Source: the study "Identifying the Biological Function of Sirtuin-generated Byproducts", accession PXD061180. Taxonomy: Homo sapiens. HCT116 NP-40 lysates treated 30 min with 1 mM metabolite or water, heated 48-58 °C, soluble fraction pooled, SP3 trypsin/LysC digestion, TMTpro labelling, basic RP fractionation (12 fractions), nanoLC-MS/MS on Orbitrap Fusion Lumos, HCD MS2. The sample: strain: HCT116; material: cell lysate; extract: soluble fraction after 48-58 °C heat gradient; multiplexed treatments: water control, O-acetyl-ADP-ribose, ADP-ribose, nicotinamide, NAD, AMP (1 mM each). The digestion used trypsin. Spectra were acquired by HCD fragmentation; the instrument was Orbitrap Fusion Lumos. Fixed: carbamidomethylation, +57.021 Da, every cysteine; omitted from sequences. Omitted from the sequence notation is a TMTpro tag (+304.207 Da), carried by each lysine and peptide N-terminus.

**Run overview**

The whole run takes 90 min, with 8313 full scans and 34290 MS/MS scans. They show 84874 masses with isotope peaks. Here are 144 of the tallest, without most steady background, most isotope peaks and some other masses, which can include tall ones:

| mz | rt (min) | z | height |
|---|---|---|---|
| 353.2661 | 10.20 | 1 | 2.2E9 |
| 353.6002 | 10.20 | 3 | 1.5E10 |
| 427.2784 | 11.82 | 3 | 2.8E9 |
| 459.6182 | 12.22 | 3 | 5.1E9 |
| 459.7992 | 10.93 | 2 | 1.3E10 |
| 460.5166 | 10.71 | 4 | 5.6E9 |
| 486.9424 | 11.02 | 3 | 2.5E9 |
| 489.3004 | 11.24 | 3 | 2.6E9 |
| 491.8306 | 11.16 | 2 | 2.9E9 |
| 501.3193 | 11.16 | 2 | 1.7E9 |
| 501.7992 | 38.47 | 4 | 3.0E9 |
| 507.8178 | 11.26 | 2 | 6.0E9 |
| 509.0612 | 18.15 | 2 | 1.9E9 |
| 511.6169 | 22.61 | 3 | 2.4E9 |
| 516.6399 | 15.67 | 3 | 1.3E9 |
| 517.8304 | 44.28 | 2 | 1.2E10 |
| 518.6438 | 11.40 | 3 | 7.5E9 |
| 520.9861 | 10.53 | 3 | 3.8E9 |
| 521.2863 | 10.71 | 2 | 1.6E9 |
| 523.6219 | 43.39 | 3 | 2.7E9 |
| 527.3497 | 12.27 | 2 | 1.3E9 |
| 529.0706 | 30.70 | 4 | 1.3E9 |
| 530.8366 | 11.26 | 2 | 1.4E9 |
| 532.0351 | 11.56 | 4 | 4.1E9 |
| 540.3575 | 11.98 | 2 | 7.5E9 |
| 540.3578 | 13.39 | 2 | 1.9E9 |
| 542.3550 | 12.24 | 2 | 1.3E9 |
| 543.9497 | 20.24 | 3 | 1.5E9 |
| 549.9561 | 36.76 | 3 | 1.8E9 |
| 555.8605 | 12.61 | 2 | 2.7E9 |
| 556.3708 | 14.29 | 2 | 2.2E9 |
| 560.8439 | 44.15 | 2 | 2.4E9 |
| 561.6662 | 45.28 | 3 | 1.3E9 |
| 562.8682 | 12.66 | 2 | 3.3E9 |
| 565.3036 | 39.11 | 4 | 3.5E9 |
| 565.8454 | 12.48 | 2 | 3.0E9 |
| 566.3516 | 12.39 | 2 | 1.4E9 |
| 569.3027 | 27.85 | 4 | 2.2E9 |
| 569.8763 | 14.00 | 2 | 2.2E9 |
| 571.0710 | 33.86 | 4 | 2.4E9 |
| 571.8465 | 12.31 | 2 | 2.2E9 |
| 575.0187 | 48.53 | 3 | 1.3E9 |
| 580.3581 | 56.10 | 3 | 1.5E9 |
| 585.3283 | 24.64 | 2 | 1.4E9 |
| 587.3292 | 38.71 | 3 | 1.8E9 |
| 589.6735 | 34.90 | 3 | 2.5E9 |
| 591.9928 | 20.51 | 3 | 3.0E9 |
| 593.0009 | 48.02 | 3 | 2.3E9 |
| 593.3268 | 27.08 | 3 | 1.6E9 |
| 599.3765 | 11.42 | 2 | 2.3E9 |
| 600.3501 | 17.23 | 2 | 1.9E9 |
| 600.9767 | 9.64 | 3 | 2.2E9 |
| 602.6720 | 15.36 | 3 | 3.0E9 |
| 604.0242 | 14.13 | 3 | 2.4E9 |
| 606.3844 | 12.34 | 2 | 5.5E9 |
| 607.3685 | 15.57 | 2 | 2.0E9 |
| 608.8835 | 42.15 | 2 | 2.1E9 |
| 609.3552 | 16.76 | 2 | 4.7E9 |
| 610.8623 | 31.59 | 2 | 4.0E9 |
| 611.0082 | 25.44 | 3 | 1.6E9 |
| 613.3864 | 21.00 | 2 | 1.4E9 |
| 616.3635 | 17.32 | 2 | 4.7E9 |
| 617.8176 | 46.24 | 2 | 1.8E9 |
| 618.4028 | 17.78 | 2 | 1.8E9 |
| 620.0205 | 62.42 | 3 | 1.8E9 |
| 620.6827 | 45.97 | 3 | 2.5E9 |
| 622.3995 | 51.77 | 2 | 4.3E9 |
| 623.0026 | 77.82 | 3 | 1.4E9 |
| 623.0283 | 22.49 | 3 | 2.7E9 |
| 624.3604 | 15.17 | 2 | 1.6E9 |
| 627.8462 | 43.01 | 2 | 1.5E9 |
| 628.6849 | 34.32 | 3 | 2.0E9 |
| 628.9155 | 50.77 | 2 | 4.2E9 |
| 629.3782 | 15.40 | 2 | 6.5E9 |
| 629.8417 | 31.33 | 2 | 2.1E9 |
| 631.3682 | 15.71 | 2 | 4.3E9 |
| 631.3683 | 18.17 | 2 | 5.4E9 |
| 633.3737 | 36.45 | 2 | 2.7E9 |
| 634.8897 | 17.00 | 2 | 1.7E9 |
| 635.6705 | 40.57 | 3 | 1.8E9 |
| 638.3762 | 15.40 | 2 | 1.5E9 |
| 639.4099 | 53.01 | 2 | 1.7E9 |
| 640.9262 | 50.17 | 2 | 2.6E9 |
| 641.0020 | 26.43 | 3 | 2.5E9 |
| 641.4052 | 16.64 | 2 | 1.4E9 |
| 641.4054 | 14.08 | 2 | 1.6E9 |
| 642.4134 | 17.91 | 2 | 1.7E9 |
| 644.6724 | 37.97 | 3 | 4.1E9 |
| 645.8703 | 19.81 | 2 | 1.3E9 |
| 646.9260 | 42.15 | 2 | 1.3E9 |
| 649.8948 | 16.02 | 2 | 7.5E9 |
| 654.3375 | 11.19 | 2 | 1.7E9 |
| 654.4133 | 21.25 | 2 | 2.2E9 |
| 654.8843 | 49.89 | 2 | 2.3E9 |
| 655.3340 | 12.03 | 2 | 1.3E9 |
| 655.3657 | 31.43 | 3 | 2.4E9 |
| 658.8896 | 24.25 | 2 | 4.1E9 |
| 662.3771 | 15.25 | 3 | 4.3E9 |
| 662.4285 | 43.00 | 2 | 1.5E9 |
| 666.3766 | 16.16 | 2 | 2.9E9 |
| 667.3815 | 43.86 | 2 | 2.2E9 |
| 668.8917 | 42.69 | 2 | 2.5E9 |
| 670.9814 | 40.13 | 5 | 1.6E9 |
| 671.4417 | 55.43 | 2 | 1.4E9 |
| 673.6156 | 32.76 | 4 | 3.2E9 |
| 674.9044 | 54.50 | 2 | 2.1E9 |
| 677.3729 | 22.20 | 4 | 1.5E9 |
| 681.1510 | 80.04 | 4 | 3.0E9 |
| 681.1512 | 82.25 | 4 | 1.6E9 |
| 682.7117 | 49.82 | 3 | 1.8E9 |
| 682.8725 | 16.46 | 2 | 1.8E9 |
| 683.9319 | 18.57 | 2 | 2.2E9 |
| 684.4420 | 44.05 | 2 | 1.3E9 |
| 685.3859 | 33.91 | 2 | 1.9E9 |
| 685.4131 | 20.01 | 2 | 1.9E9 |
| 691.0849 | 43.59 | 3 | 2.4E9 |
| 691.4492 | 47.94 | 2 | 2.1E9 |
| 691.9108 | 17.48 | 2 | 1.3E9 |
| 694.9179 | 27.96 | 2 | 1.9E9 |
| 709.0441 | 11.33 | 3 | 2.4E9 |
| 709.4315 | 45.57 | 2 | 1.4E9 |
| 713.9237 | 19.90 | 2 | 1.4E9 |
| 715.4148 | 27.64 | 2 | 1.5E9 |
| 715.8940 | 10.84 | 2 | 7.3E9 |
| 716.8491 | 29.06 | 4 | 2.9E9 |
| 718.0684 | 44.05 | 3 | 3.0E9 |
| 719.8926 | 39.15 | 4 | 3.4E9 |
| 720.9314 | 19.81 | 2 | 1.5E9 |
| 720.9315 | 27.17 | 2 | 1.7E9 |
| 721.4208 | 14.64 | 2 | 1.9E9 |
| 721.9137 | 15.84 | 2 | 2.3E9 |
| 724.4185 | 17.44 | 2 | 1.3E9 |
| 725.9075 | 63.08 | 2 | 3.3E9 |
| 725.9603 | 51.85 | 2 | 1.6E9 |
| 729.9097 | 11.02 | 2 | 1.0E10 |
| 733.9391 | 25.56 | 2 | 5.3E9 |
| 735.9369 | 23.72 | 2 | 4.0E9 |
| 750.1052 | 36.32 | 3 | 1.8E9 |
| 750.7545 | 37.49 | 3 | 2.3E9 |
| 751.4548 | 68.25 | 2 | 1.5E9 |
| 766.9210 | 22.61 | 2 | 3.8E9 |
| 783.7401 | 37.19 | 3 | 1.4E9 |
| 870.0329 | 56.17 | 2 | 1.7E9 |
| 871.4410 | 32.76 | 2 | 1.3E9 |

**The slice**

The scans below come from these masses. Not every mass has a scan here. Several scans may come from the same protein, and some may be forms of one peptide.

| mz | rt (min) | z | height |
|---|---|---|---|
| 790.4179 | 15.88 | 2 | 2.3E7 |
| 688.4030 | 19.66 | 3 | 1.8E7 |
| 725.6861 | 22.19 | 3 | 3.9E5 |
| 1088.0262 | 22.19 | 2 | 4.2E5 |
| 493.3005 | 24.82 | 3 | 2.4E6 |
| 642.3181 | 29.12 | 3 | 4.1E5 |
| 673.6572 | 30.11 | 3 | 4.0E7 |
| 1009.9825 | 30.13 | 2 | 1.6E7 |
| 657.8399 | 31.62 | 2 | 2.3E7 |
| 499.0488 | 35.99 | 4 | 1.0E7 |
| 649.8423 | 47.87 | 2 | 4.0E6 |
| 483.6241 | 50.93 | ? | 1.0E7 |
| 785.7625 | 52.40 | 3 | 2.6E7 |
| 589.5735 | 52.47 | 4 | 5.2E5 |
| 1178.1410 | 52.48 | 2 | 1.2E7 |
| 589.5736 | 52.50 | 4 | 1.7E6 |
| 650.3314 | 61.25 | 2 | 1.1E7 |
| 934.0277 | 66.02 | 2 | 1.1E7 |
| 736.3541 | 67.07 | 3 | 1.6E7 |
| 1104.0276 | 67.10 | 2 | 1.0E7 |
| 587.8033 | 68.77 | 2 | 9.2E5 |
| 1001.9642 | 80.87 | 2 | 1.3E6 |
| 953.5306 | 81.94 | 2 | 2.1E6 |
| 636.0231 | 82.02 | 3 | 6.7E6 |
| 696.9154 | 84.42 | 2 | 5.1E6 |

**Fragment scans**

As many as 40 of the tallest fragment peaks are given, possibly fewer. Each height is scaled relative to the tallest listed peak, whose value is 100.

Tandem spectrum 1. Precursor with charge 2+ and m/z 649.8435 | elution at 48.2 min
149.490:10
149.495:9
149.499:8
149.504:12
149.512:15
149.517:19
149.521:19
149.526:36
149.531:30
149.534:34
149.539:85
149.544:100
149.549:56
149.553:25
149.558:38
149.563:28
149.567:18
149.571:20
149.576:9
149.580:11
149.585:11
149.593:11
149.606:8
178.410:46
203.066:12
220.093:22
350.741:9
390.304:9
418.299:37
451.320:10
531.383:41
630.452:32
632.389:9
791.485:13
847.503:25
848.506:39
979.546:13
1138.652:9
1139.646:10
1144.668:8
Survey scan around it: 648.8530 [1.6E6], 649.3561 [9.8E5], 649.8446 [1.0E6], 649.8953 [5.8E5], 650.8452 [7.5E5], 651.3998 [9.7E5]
Candidates:
1. LIVCGMTSN - 99%
Peaks accounted for: 531.383 b2 | 418.299 b1 | 630.452 b3 | 847.503 b5 | 220.093 y2 | 203.066 y2-NH3 | 390.304 a1

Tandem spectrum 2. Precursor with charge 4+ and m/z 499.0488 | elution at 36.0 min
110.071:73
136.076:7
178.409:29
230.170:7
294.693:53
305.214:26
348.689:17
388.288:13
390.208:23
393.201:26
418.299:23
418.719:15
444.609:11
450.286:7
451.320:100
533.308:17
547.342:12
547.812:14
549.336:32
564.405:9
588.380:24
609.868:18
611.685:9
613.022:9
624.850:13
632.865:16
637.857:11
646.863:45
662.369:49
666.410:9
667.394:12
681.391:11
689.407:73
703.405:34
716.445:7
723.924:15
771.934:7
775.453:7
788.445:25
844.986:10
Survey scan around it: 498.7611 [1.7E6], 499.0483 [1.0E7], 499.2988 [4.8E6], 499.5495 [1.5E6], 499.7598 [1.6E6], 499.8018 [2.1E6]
Candidates:
1. LEDIYRPTIHK - 99%
Peaks accounted for: 451.320 y1 | 110.071 immonium H | 294.693 y2 2+ | 662.369 b3 | 646.863 b8 2+ | 703.405 b9 2+ | 305.214 whole tag | 788.445 y10 2+ | 588.380 y2 | 418.299 b1 | 609.868 y7 2+ | 723.924 y9 2+ | 547.812 b6 2+ | 547.342 b2 | 637.857 b8-H2O 2+ | 444.609 y8 3+ | 666.410 y8 2+ | 136.076 immonium Y | 771.934 b10 2+ | 775.453 b4 | 450.286 y5 2+

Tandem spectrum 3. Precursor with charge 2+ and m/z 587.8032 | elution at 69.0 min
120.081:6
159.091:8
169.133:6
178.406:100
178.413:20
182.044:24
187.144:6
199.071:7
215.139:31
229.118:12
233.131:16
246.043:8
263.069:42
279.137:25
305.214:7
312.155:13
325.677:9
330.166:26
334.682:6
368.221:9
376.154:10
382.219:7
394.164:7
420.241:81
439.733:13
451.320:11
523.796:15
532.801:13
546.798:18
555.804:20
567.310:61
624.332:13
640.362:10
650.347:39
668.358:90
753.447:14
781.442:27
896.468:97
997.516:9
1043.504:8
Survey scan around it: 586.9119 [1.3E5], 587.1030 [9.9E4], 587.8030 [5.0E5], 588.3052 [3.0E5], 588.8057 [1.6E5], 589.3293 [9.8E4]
Candidates:
1. N[Deamidated]FTLDM[Oxidation]I - 99%
Peaks accounted for: 896.468 b5 | 668.358 b3 | 420.241 b1 | 567.310 b2 | 263.069 int. DM[Oxidation] | 650.347 b3-H2O | 215.139 y2-CH4SO | 781.442 b4 | 330.166 y3-CH4SO | 279.137 y2 | 555.804 precursor-CH4SO 2+ | 753.447 a4 | 229.118 int. LD | 640.362 a3 | 376.154 y3-H2O | 1043.504 b6 | 305.214 whole tag | 394.164 y3 | 120.081 immonium F

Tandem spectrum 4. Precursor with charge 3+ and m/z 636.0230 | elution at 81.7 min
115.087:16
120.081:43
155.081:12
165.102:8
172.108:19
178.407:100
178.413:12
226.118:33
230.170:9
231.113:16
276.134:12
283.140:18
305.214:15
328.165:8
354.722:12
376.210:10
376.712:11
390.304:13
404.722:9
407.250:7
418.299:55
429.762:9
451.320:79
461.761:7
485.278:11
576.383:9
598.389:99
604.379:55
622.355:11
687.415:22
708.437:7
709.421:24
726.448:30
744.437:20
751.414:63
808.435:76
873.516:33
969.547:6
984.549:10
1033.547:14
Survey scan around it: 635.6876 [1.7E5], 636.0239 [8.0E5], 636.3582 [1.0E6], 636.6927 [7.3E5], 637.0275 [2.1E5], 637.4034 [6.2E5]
Candidates:
1. LWM[Oxidation]GPQFQFK - 99%
Peaks accounted for: 598.389 y2 | 451.320 y1 | 808.435 b4 | 751.414 b3 | 418.299 b1 | 604.379 b2 | 120.081 immonium F | 873.516 y4 | 226.118 int. PQ | 726.448 y3 | 709.421 y3-NH3 | 687.415 b3-CH4SO | 744.437 b4-CH4SO | 283.140 int. GPQ | 305.214 whole tag | 1033.547 b6 | 390.304 a1 | 276.134 int. QF | 155.081 int. GP | 984.549 y5-NH3 | 576.383 a2 | 708.437 y3-H2O | 969.547 b6-CH4SO

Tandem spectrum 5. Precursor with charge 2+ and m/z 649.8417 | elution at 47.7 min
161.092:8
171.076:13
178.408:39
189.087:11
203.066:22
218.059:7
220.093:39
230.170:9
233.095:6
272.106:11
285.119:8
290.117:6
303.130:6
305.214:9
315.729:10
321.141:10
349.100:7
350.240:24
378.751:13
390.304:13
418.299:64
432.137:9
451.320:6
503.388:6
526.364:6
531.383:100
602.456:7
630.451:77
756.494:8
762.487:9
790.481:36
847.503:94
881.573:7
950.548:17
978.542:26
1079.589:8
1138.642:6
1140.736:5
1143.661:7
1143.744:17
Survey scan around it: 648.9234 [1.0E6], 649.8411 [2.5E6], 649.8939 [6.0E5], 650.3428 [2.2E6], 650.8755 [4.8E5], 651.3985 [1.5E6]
The same precursor as scan 1. The peaks in common include that scan's b1, b2, b3, b5 and y2.
Candidates:
1. LIVCGMTSN - 99%
Peaks accounted for: 531.383 b2 | 847.503 b5 | 630.451 b3 | 418.299 b1 | 220.093 y2 | 790.481 b4 | 978.542 b6 | 203.066 y2-NH3 | 950.548 a6 | 171.076 int. TS-H2O | 390.304 a1 | 189.087 int. TS | 272.106 int. GMT-H2O | 321.141 y3 | 305.214 whole tag | 762.487 a4 | 1079.589 b7 | 161.092 int. TS-CO | 218.059 int. CG | 349.100 int. CGM | 602.456 a3 | 290.117 int. GMT | 503.388 a2 | 303.130 y3-H2O | 233.095 int. MT

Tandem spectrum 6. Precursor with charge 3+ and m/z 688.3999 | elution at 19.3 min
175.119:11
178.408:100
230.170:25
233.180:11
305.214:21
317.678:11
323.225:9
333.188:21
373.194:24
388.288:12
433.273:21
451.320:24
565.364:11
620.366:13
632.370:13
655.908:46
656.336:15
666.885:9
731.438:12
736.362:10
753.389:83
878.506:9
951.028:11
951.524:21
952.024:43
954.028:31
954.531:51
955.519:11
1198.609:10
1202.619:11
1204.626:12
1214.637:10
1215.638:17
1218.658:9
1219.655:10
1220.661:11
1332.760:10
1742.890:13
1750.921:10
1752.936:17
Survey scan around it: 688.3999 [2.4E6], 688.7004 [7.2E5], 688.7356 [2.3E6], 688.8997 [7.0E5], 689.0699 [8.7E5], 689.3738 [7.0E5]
Candidates:
1. QAQVFKPPPEGTR - 99%
Peaks accounted for: 753.389 y7 | 655.908 b6 2+ | 433.273 b1 | 333.188 y3 | 305.214 whole tag | 656.336 y6 | 632.370 b3 | 731.438 b4 | 175.119 y1 | 1332.760 y9 | 736.362 y7-NH3 | 666.885 y9 2+ | 878.506 b5

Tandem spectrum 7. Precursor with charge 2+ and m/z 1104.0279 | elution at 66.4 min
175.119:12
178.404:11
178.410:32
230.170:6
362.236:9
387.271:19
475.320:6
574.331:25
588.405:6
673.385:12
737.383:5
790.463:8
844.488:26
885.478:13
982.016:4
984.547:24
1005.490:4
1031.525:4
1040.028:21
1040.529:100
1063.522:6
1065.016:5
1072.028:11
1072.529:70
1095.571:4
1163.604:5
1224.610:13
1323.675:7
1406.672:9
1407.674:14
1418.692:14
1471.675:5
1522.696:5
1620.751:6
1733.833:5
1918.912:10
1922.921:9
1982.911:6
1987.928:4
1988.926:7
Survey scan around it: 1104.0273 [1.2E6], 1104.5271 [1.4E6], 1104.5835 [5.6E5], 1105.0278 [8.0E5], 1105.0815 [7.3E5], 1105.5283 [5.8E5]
Candidates:
1. GM[Oxidation]LDM[Oxidation]CGFDTGALDVIR - 90%
Peaks accounted for: 844.488 y8 | 387.271 y3 | 1407.674 y13-CH4SO iso1 | 673.385 b4-CH4SO | 175.119 y1 | 1072.028 precursor-CH4SO 2+ | 362.236 b1 | 1406.672 y13-CH4SO | 737.383 b4 | 1163.604 y11
Apparently also in the isolation window: GLLSDSMTDVPVDTGVAAR [z=2] - 475.320 b2 | 574.331 y6 | 588.405 b3 | 790.463 b5 | 885.478 y9 | 984.547 y10 | 1224.610 b9 | 1323.675 b10 | 1418.692 y14 | 1620.751 y16 | 1733.833 y17

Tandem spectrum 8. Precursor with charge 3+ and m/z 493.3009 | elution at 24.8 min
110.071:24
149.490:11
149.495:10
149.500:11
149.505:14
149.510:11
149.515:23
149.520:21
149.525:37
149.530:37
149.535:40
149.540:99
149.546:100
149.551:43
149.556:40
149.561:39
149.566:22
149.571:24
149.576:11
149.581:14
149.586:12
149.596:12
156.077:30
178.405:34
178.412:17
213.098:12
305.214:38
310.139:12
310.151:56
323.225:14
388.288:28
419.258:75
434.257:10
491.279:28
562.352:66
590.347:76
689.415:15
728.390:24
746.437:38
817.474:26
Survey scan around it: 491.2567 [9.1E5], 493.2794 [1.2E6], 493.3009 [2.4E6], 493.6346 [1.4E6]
Candidates:
1. EGVVGAVE[Dehydrated]K - 90%
Peaks accounted for: 590.347 b3 | 562.352 y2 | 746.437 b5 | 305.214 whole tag | 491.279 b2 | 817.474 b6 | 689.415 b4 | 434.257 b1

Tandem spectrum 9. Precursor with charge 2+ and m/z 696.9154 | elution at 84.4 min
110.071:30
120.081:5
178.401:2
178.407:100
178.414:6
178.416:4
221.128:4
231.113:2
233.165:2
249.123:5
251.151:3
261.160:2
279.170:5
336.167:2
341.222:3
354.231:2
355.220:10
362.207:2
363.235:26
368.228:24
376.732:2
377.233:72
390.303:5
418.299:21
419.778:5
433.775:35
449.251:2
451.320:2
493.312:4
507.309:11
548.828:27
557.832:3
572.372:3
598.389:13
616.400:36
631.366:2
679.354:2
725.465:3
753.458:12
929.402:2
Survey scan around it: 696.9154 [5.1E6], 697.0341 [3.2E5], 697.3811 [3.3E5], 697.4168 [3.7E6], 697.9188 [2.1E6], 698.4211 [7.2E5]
Candidates:
1. IPTHLFTFI - 99%
Peaks accounted for: 377.233 b4 2+ | 616.400 b3 | 433.775 b5 2+ | 110.071 immonium H | 548.828 b7-H2O 2+ | 368.228 b4-H2O 2+ | 418.299 b1 | 598.389 b3-H2O | 753.458 b4 | 507.309 b6 2+ | 120.081 immonium F | 279.170 y2 | 390.303 a1 | 249.123 int. FT | 221.128 int. FT-CO | 557.832 b7 2+ | 725.465 a4 | 251.151 int. HL | 231.113 int. FT-H2O | 336.167 int. PTH | 449.251 int. PTHL | 362.207 y3-H2O | 631.366 b8 2+ | 261.160 y2-H2O

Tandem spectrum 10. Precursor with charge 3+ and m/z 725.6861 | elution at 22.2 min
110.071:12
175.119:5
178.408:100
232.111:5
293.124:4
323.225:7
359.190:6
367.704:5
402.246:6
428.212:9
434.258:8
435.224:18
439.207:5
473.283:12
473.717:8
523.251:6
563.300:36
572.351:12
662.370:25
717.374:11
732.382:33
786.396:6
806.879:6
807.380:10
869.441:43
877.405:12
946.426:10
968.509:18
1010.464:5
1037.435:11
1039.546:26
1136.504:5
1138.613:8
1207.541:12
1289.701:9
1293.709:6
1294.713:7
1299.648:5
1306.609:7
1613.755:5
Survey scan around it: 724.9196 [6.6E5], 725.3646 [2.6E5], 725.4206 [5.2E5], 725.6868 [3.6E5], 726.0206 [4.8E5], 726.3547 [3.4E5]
Candidates:
1. EEPGCCVAVHCVAGLGR - 99%
Peaks accounted for: 869.441 y8 | 563.300 b2 | 732.382 y7 | 1039.546 y10 | 968.509 y9 | 435.224 y8 2+ | 473.283 y5 | 1207.541 b8 | 877.405 b5 | 572.351 y6 | 110.071 immonium H | 1037.435 b6 | 717.374 b4 | 807.380 y15 2+ iso1 | 1138.613 y11 | 434.258 b1 | 1306.609 b9 | 402.246 y4 | 806.879 y15 2+ | 1136.504 b7 | 175.119 y1

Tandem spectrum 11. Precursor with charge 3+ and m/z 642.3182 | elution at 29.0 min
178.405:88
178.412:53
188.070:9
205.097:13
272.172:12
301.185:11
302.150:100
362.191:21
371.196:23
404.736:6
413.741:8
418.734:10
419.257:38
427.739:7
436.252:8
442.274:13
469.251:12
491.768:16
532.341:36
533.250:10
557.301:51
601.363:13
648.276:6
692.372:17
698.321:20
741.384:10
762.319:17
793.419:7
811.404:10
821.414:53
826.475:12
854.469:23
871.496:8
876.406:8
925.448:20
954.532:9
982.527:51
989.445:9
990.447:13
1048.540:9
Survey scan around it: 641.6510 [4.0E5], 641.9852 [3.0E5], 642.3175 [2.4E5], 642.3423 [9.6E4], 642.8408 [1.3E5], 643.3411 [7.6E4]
Candidates:
1. NLCEININDNM[Oxidation]PR with an M+2 precursor - 99%
Peaks accounted for: 821.414 b4 | 419.257 b1 | 532.341 b2 | 698.321 y6-CH4SO | 925.448 y8-CH4SO | 762.319 y6 | 692.372 b3 | 990.447 y8 iso1 | 469.251 y4-CH4SO | 272.172 y2 | 533.250 y4 | 811.404 y7-CH4SO | 1048.540 b6 | 989.445 y8 | 793.419 a4 | 648.276 y5

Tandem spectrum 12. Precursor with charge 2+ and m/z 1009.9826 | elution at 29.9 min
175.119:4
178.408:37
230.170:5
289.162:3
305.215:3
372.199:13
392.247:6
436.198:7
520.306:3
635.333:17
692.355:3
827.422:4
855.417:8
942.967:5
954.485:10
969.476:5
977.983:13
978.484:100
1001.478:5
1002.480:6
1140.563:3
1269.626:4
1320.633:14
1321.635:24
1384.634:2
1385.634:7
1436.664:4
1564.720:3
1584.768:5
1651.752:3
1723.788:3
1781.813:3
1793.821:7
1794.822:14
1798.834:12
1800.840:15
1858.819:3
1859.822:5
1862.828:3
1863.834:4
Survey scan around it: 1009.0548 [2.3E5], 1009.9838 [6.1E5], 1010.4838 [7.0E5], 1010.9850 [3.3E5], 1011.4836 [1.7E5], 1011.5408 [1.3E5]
Candidates:
1. SQDGYVWQVTDM[Oxidation]NR - 99%
Peaks accounted for: 635.333 b3 | 1320.633 y11-CH4SO | 372.199 y3-CH4SO | 977.983 precursor-CH4SO 2+ | 954.485 b6 | 855.417 b5 | 436.198 y3 | 392.247 b1 | 1001.478 precursor-NH3 2+ | 827.422 a5 | 175.119 y1 | 520.306 b2 | 1140.563 b7 | 305.215 whole tag | 289.162 y2 | 692.355 b4 | 1384.634 y11

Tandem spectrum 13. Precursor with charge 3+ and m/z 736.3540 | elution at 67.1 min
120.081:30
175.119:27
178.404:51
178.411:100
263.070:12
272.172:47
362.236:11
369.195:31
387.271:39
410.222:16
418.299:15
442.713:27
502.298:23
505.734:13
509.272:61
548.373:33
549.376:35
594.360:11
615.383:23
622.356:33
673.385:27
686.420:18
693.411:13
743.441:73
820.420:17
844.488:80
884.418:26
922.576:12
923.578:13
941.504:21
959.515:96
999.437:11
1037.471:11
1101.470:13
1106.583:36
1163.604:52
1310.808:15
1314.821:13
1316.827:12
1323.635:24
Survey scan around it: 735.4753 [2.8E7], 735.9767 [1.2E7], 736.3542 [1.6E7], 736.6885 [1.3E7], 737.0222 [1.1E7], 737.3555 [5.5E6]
The same neutral mass as scan 7, in a different charge state. The peaks in common include that scan's b1, y1, y3, y8 and y11.
Candidates:
1. GM[Oxidation]LDM[Oxidation]CGFDTGALDVIR - 99%
Peaks accounted for: 959.515 y9 | 844.488 y8 | 743.441 y7 | 509.272 b2 | 1163.604 y11 | 387.271 y3 | 1106.583 y10 | 622.356 b3 | 120.081 immonium F | 673.385 b4-CH4SO | 175.119 y1 | 884.418 b5 | 1323.635 y12 | 502.298 y4 | 615.383 y5 | 941.504 y9-H2O | 686.420 y6 | 820.420 b5-CH4SO | 1101.470 b7 | 263.070 int. DM[Oxidation] | 1037.471 b7-CH4SO | 594.360 a3 | 362.236 b1

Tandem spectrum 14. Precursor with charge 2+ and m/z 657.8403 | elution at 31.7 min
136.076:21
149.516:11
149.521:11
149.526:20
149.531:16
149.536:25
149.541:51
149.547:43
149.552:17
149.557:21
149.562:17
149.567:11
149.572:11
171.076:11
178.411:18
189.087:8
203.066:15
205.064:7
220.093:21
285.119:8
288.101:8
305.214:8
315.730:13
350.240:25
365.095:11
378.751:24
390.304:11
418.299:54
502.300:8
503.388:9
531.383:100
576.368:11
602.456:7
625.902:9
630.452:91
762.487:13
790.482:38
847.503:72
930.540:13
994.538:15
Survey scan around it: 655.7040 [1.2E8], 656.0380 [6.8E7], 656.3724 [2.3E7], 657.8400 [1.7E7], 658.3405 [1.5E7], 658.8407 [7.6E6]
Against scan 1, this peptide measures about 15.99 Da heavier. Shared peaks include that scan's b1, b2, b3, b5 and y2.
Candidates:
1. LIVCGM[Oxidation]TSN - 99%
Peaks accounted for: 531.383 b2 | 630.452 b3 | 847.503 b5 | 418.299 b1 | 790.482 b4 | 220.093 y2 | 994.538 b6 | 203.066 y2-NH3 | 930.540 b6-CH4SO | 762.487 a4 | 365.095 int. CGM[Oxidation] | 390.304 a1 | 171.076 int. TS-H2O | 503.388 a2 | 189.087 int. TS | 305.214 whole tag | 205.064 int. GM[Oxidation] | 602.456 a3

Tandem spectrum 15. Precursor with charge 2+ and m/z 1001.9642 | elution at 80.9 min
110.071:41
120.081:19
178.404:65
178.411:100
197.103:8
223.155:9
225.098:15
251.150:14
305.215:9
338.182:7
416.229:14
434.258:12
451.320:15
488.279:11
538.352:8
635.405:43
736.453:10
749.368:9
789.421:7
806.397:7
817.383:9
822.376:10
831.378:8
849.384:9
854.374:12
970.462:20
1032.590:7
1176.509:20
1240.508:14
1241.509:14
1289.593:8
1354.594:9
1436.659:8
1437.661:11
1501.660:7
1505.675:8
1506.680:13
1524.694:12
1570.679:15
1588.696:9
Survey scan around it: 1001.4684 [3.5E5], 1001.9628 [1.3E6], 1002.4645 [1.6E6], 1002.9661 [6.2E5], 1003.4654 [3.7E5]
Candidates:
1. EGSGGGGGM[Oxidation]DDIFSHIF - 80%
Peaks accounted for: 110.071 immonium H | 1176.509 b11-CH4SO | 120.081 immonium F | 1241.509 b11 iso1 | 416.229 y3 | 1240.508 b11 | 1506.680 y16-CH4SO iso1 | 434.258 b1 | 1437.661 b13-CH4SO iso1 | 305.215 whole tag | 1505.675 y16-CH4SO | 1436.659 b13-CH4SO | 1289.593 b12-CH4SO | 806.397 b7

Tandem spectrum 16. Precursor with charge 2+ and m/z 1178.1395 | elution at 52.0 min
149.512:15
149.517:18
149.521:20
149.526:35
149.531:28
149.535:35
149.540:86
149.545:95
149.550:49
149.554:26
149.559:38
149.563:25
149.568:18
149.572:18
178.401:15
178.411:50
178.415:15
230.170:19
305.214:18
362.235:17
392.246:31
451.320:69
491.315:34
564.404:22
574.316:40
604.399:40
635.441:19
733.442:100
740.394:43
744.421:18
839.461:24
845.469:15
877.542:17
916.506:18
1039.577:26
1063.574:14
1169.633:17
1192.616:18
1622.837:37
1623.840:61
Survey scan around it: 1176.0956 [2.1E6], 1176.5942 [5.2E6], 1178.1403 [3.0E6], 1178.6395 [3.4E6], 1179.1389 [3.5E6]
Candidates:
1. SVLEPGNSEVSLVCEK - 99%
Peaks accounted for: 733.442 b4 | 451.320 y1 | 1623.840 y12 iso1 | 740.394 y3 | 604.399 b3 | 1622.837 y12 | 491.315 b2 | 392.246 b1 | 1039.577 y6 | 839.461 y4 | 305.214 whole tag | 1169.633 precursor-NH3 2+

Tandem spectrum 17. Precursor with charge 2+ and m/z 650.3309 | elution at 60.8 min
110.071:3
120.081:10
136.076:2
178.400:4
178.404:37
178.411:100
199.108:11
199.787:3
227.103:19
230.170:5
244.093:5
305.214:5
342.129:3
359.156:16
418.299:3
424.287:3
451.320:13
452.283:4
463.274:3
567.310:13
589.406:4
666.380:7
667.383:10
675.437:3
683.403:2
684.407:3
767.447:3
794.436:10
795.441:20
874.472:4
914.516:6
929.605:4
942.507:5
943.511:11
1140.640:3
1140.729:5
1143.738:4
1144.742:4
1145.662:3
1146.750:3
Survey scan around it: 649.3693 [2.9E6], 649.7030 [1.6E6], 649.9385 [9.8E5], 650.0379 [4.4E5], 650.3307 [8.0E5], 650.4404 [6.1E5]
Candidates:
1. FDVQFPEN - 98%
Peaks accounted for: 359.156 y3 | 567.310 b2 | 794.436 b4 | 120.081 immonium F | 666.380 b3 | 305.214 whole tag | 244.093 y2-H2O | 452.283 b1 | 342.129 y3-NH3 | 424.287 a1

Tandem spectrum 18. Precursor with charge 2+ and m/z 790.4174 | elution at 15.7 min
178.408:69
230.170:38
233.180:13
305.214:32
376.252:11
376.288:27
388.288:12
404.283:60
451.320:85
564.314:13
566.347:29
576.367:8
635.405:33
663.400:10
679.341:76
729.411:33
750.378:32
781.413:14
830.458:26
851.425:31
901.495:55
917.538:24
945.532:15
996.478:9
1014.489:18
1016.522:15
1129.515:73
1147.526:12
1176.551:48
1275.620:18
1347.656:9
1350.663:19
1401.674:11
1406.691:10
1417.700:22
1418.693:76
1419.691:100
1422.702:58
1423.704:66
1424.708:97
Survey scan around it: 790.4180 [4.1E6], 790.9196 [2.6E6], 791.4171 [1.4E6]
Candidates:
1. VCDATYDK - 99%
Peaks accounted for: 451.320 y1 | 679.341 b3 | 1129.515 b7 | 404.283 b1 | 901.495 y5 | 1176.551 y7 | 729.411 y3 | 305.214 whole tag | 750.378 b4 | 851.425 b5 | 566.347 y2 | 376.288 a1 | 830.458 y4 | 1014.489 b6 | 1016.522 y6 | 781.413 precursor-H2O 2+ | 564.314 b2 | 996.478 b6-H2O

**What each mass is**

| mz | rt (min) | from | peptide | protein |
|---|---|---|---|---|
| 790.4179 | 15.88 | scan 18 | VCDATYDK | PTP4A2 |
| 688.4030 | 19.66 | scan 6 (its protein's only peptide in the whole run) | QAQVFKPPPEGTR | DHX37 (rests on one peptide) |
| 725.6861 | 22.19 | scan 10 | EEPGCCVAVHCVAGLGR | PTP4A2 |
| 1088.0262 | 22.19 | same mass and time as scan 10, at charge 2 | EEPGCCVAVHCVAGLGR | PTP4A2 |
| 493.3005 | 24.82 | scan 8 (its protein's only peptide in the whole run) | EGVVGAVE[Dehydrated]K | SNCG (rests on one peptide) |
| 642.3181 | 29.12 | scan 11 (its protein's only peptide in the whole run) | NLCEININDNM[Oxidation]PR with an M+2 precursor | WDR91 (rests on one peptide) |
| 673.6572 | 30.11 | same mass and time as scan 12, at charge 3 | SQDGYVWQVTDM[Oxidation]NR | RO60 |
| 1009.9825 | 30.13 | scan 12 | SQDGYVWQVTDM[Oxidation]NR | RO60 |
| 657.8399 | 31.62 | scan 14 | LIVCGM[Oxidation]TSN | RO60 |
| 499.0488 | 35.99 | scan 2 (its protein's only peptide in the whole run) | LEDIYRPTIHK | WDR91 (rests on one peptide) |
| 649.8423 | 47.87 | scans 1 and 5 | LIVCGMTSN | RO60 |
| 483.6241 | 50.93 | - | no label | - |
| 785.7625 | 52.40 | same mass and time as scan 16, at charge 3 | SVLEPGNSEVSLVCEK | RO60 |
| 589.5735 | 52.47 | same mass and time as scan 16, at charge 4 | SVLEPGNSEVSLVCEK | RO60 |
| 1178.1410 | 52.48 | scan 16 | SVLEPGNSEVSLVCEK | RO60 |
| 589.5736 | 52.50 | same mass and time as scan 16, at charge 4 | SVLEPGNSEVSLVCEK | RO60 |
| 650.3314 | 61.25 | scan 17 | FDVQFPEN | DNAJA2 |
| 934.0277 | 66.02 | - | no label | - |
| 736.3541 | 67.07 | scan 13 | GM[Oxidation]LDM[Oxidation]CGFDTGALDVIR | RO60 |
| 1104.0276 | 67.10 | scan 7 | GM[Oxidation]LDM[Oxidation]CGFDTGALDVIR | RO60 |
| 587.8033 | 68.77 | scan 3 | N[Deamidated]FTLDM[Oxidation]I | RO60 |
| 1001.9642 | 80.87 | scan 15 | EGSGGGGGM[Oxidation]DDIFSHIF (uncertain) | DNAJA2, if the peptide is right |
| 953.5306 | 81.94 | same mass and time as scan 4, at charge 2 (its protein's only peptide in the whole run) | LWM[Oxidation]GPQFQFK | BCAS3 (rests on one peptide) |
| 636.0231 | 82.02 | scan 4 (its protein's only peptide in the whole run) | LWM[Oxidation]GPQFQFK | BCAS3 (rests on one peptide) |
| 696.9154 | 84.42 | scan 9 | IPTHLFTFI | RO60 |

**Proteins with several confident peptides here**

- Scans 1, 3, 5, 7, 9, 12, 13, 14 and 16: 6 peptides of RNA-binding protein RO60 (RO60, P10155). These scans cover residues 19-32, 121-129, 292-307, 496-504 and 515-538 of its 538 residues.
- Scans 2 and 11: 2 peptides of WD repeat-containing protein 91 (WDR91, A4D1P6). These scans cover residues 76-86 and 485-497 of its 747 residues.
- Scans 10 and 18: 2 peptides of Protein tyrosine phosphatase type IVA 2 (PTP4A2, Q12974). These scans cover residues 45-52 and 91-107 of its 167 residues.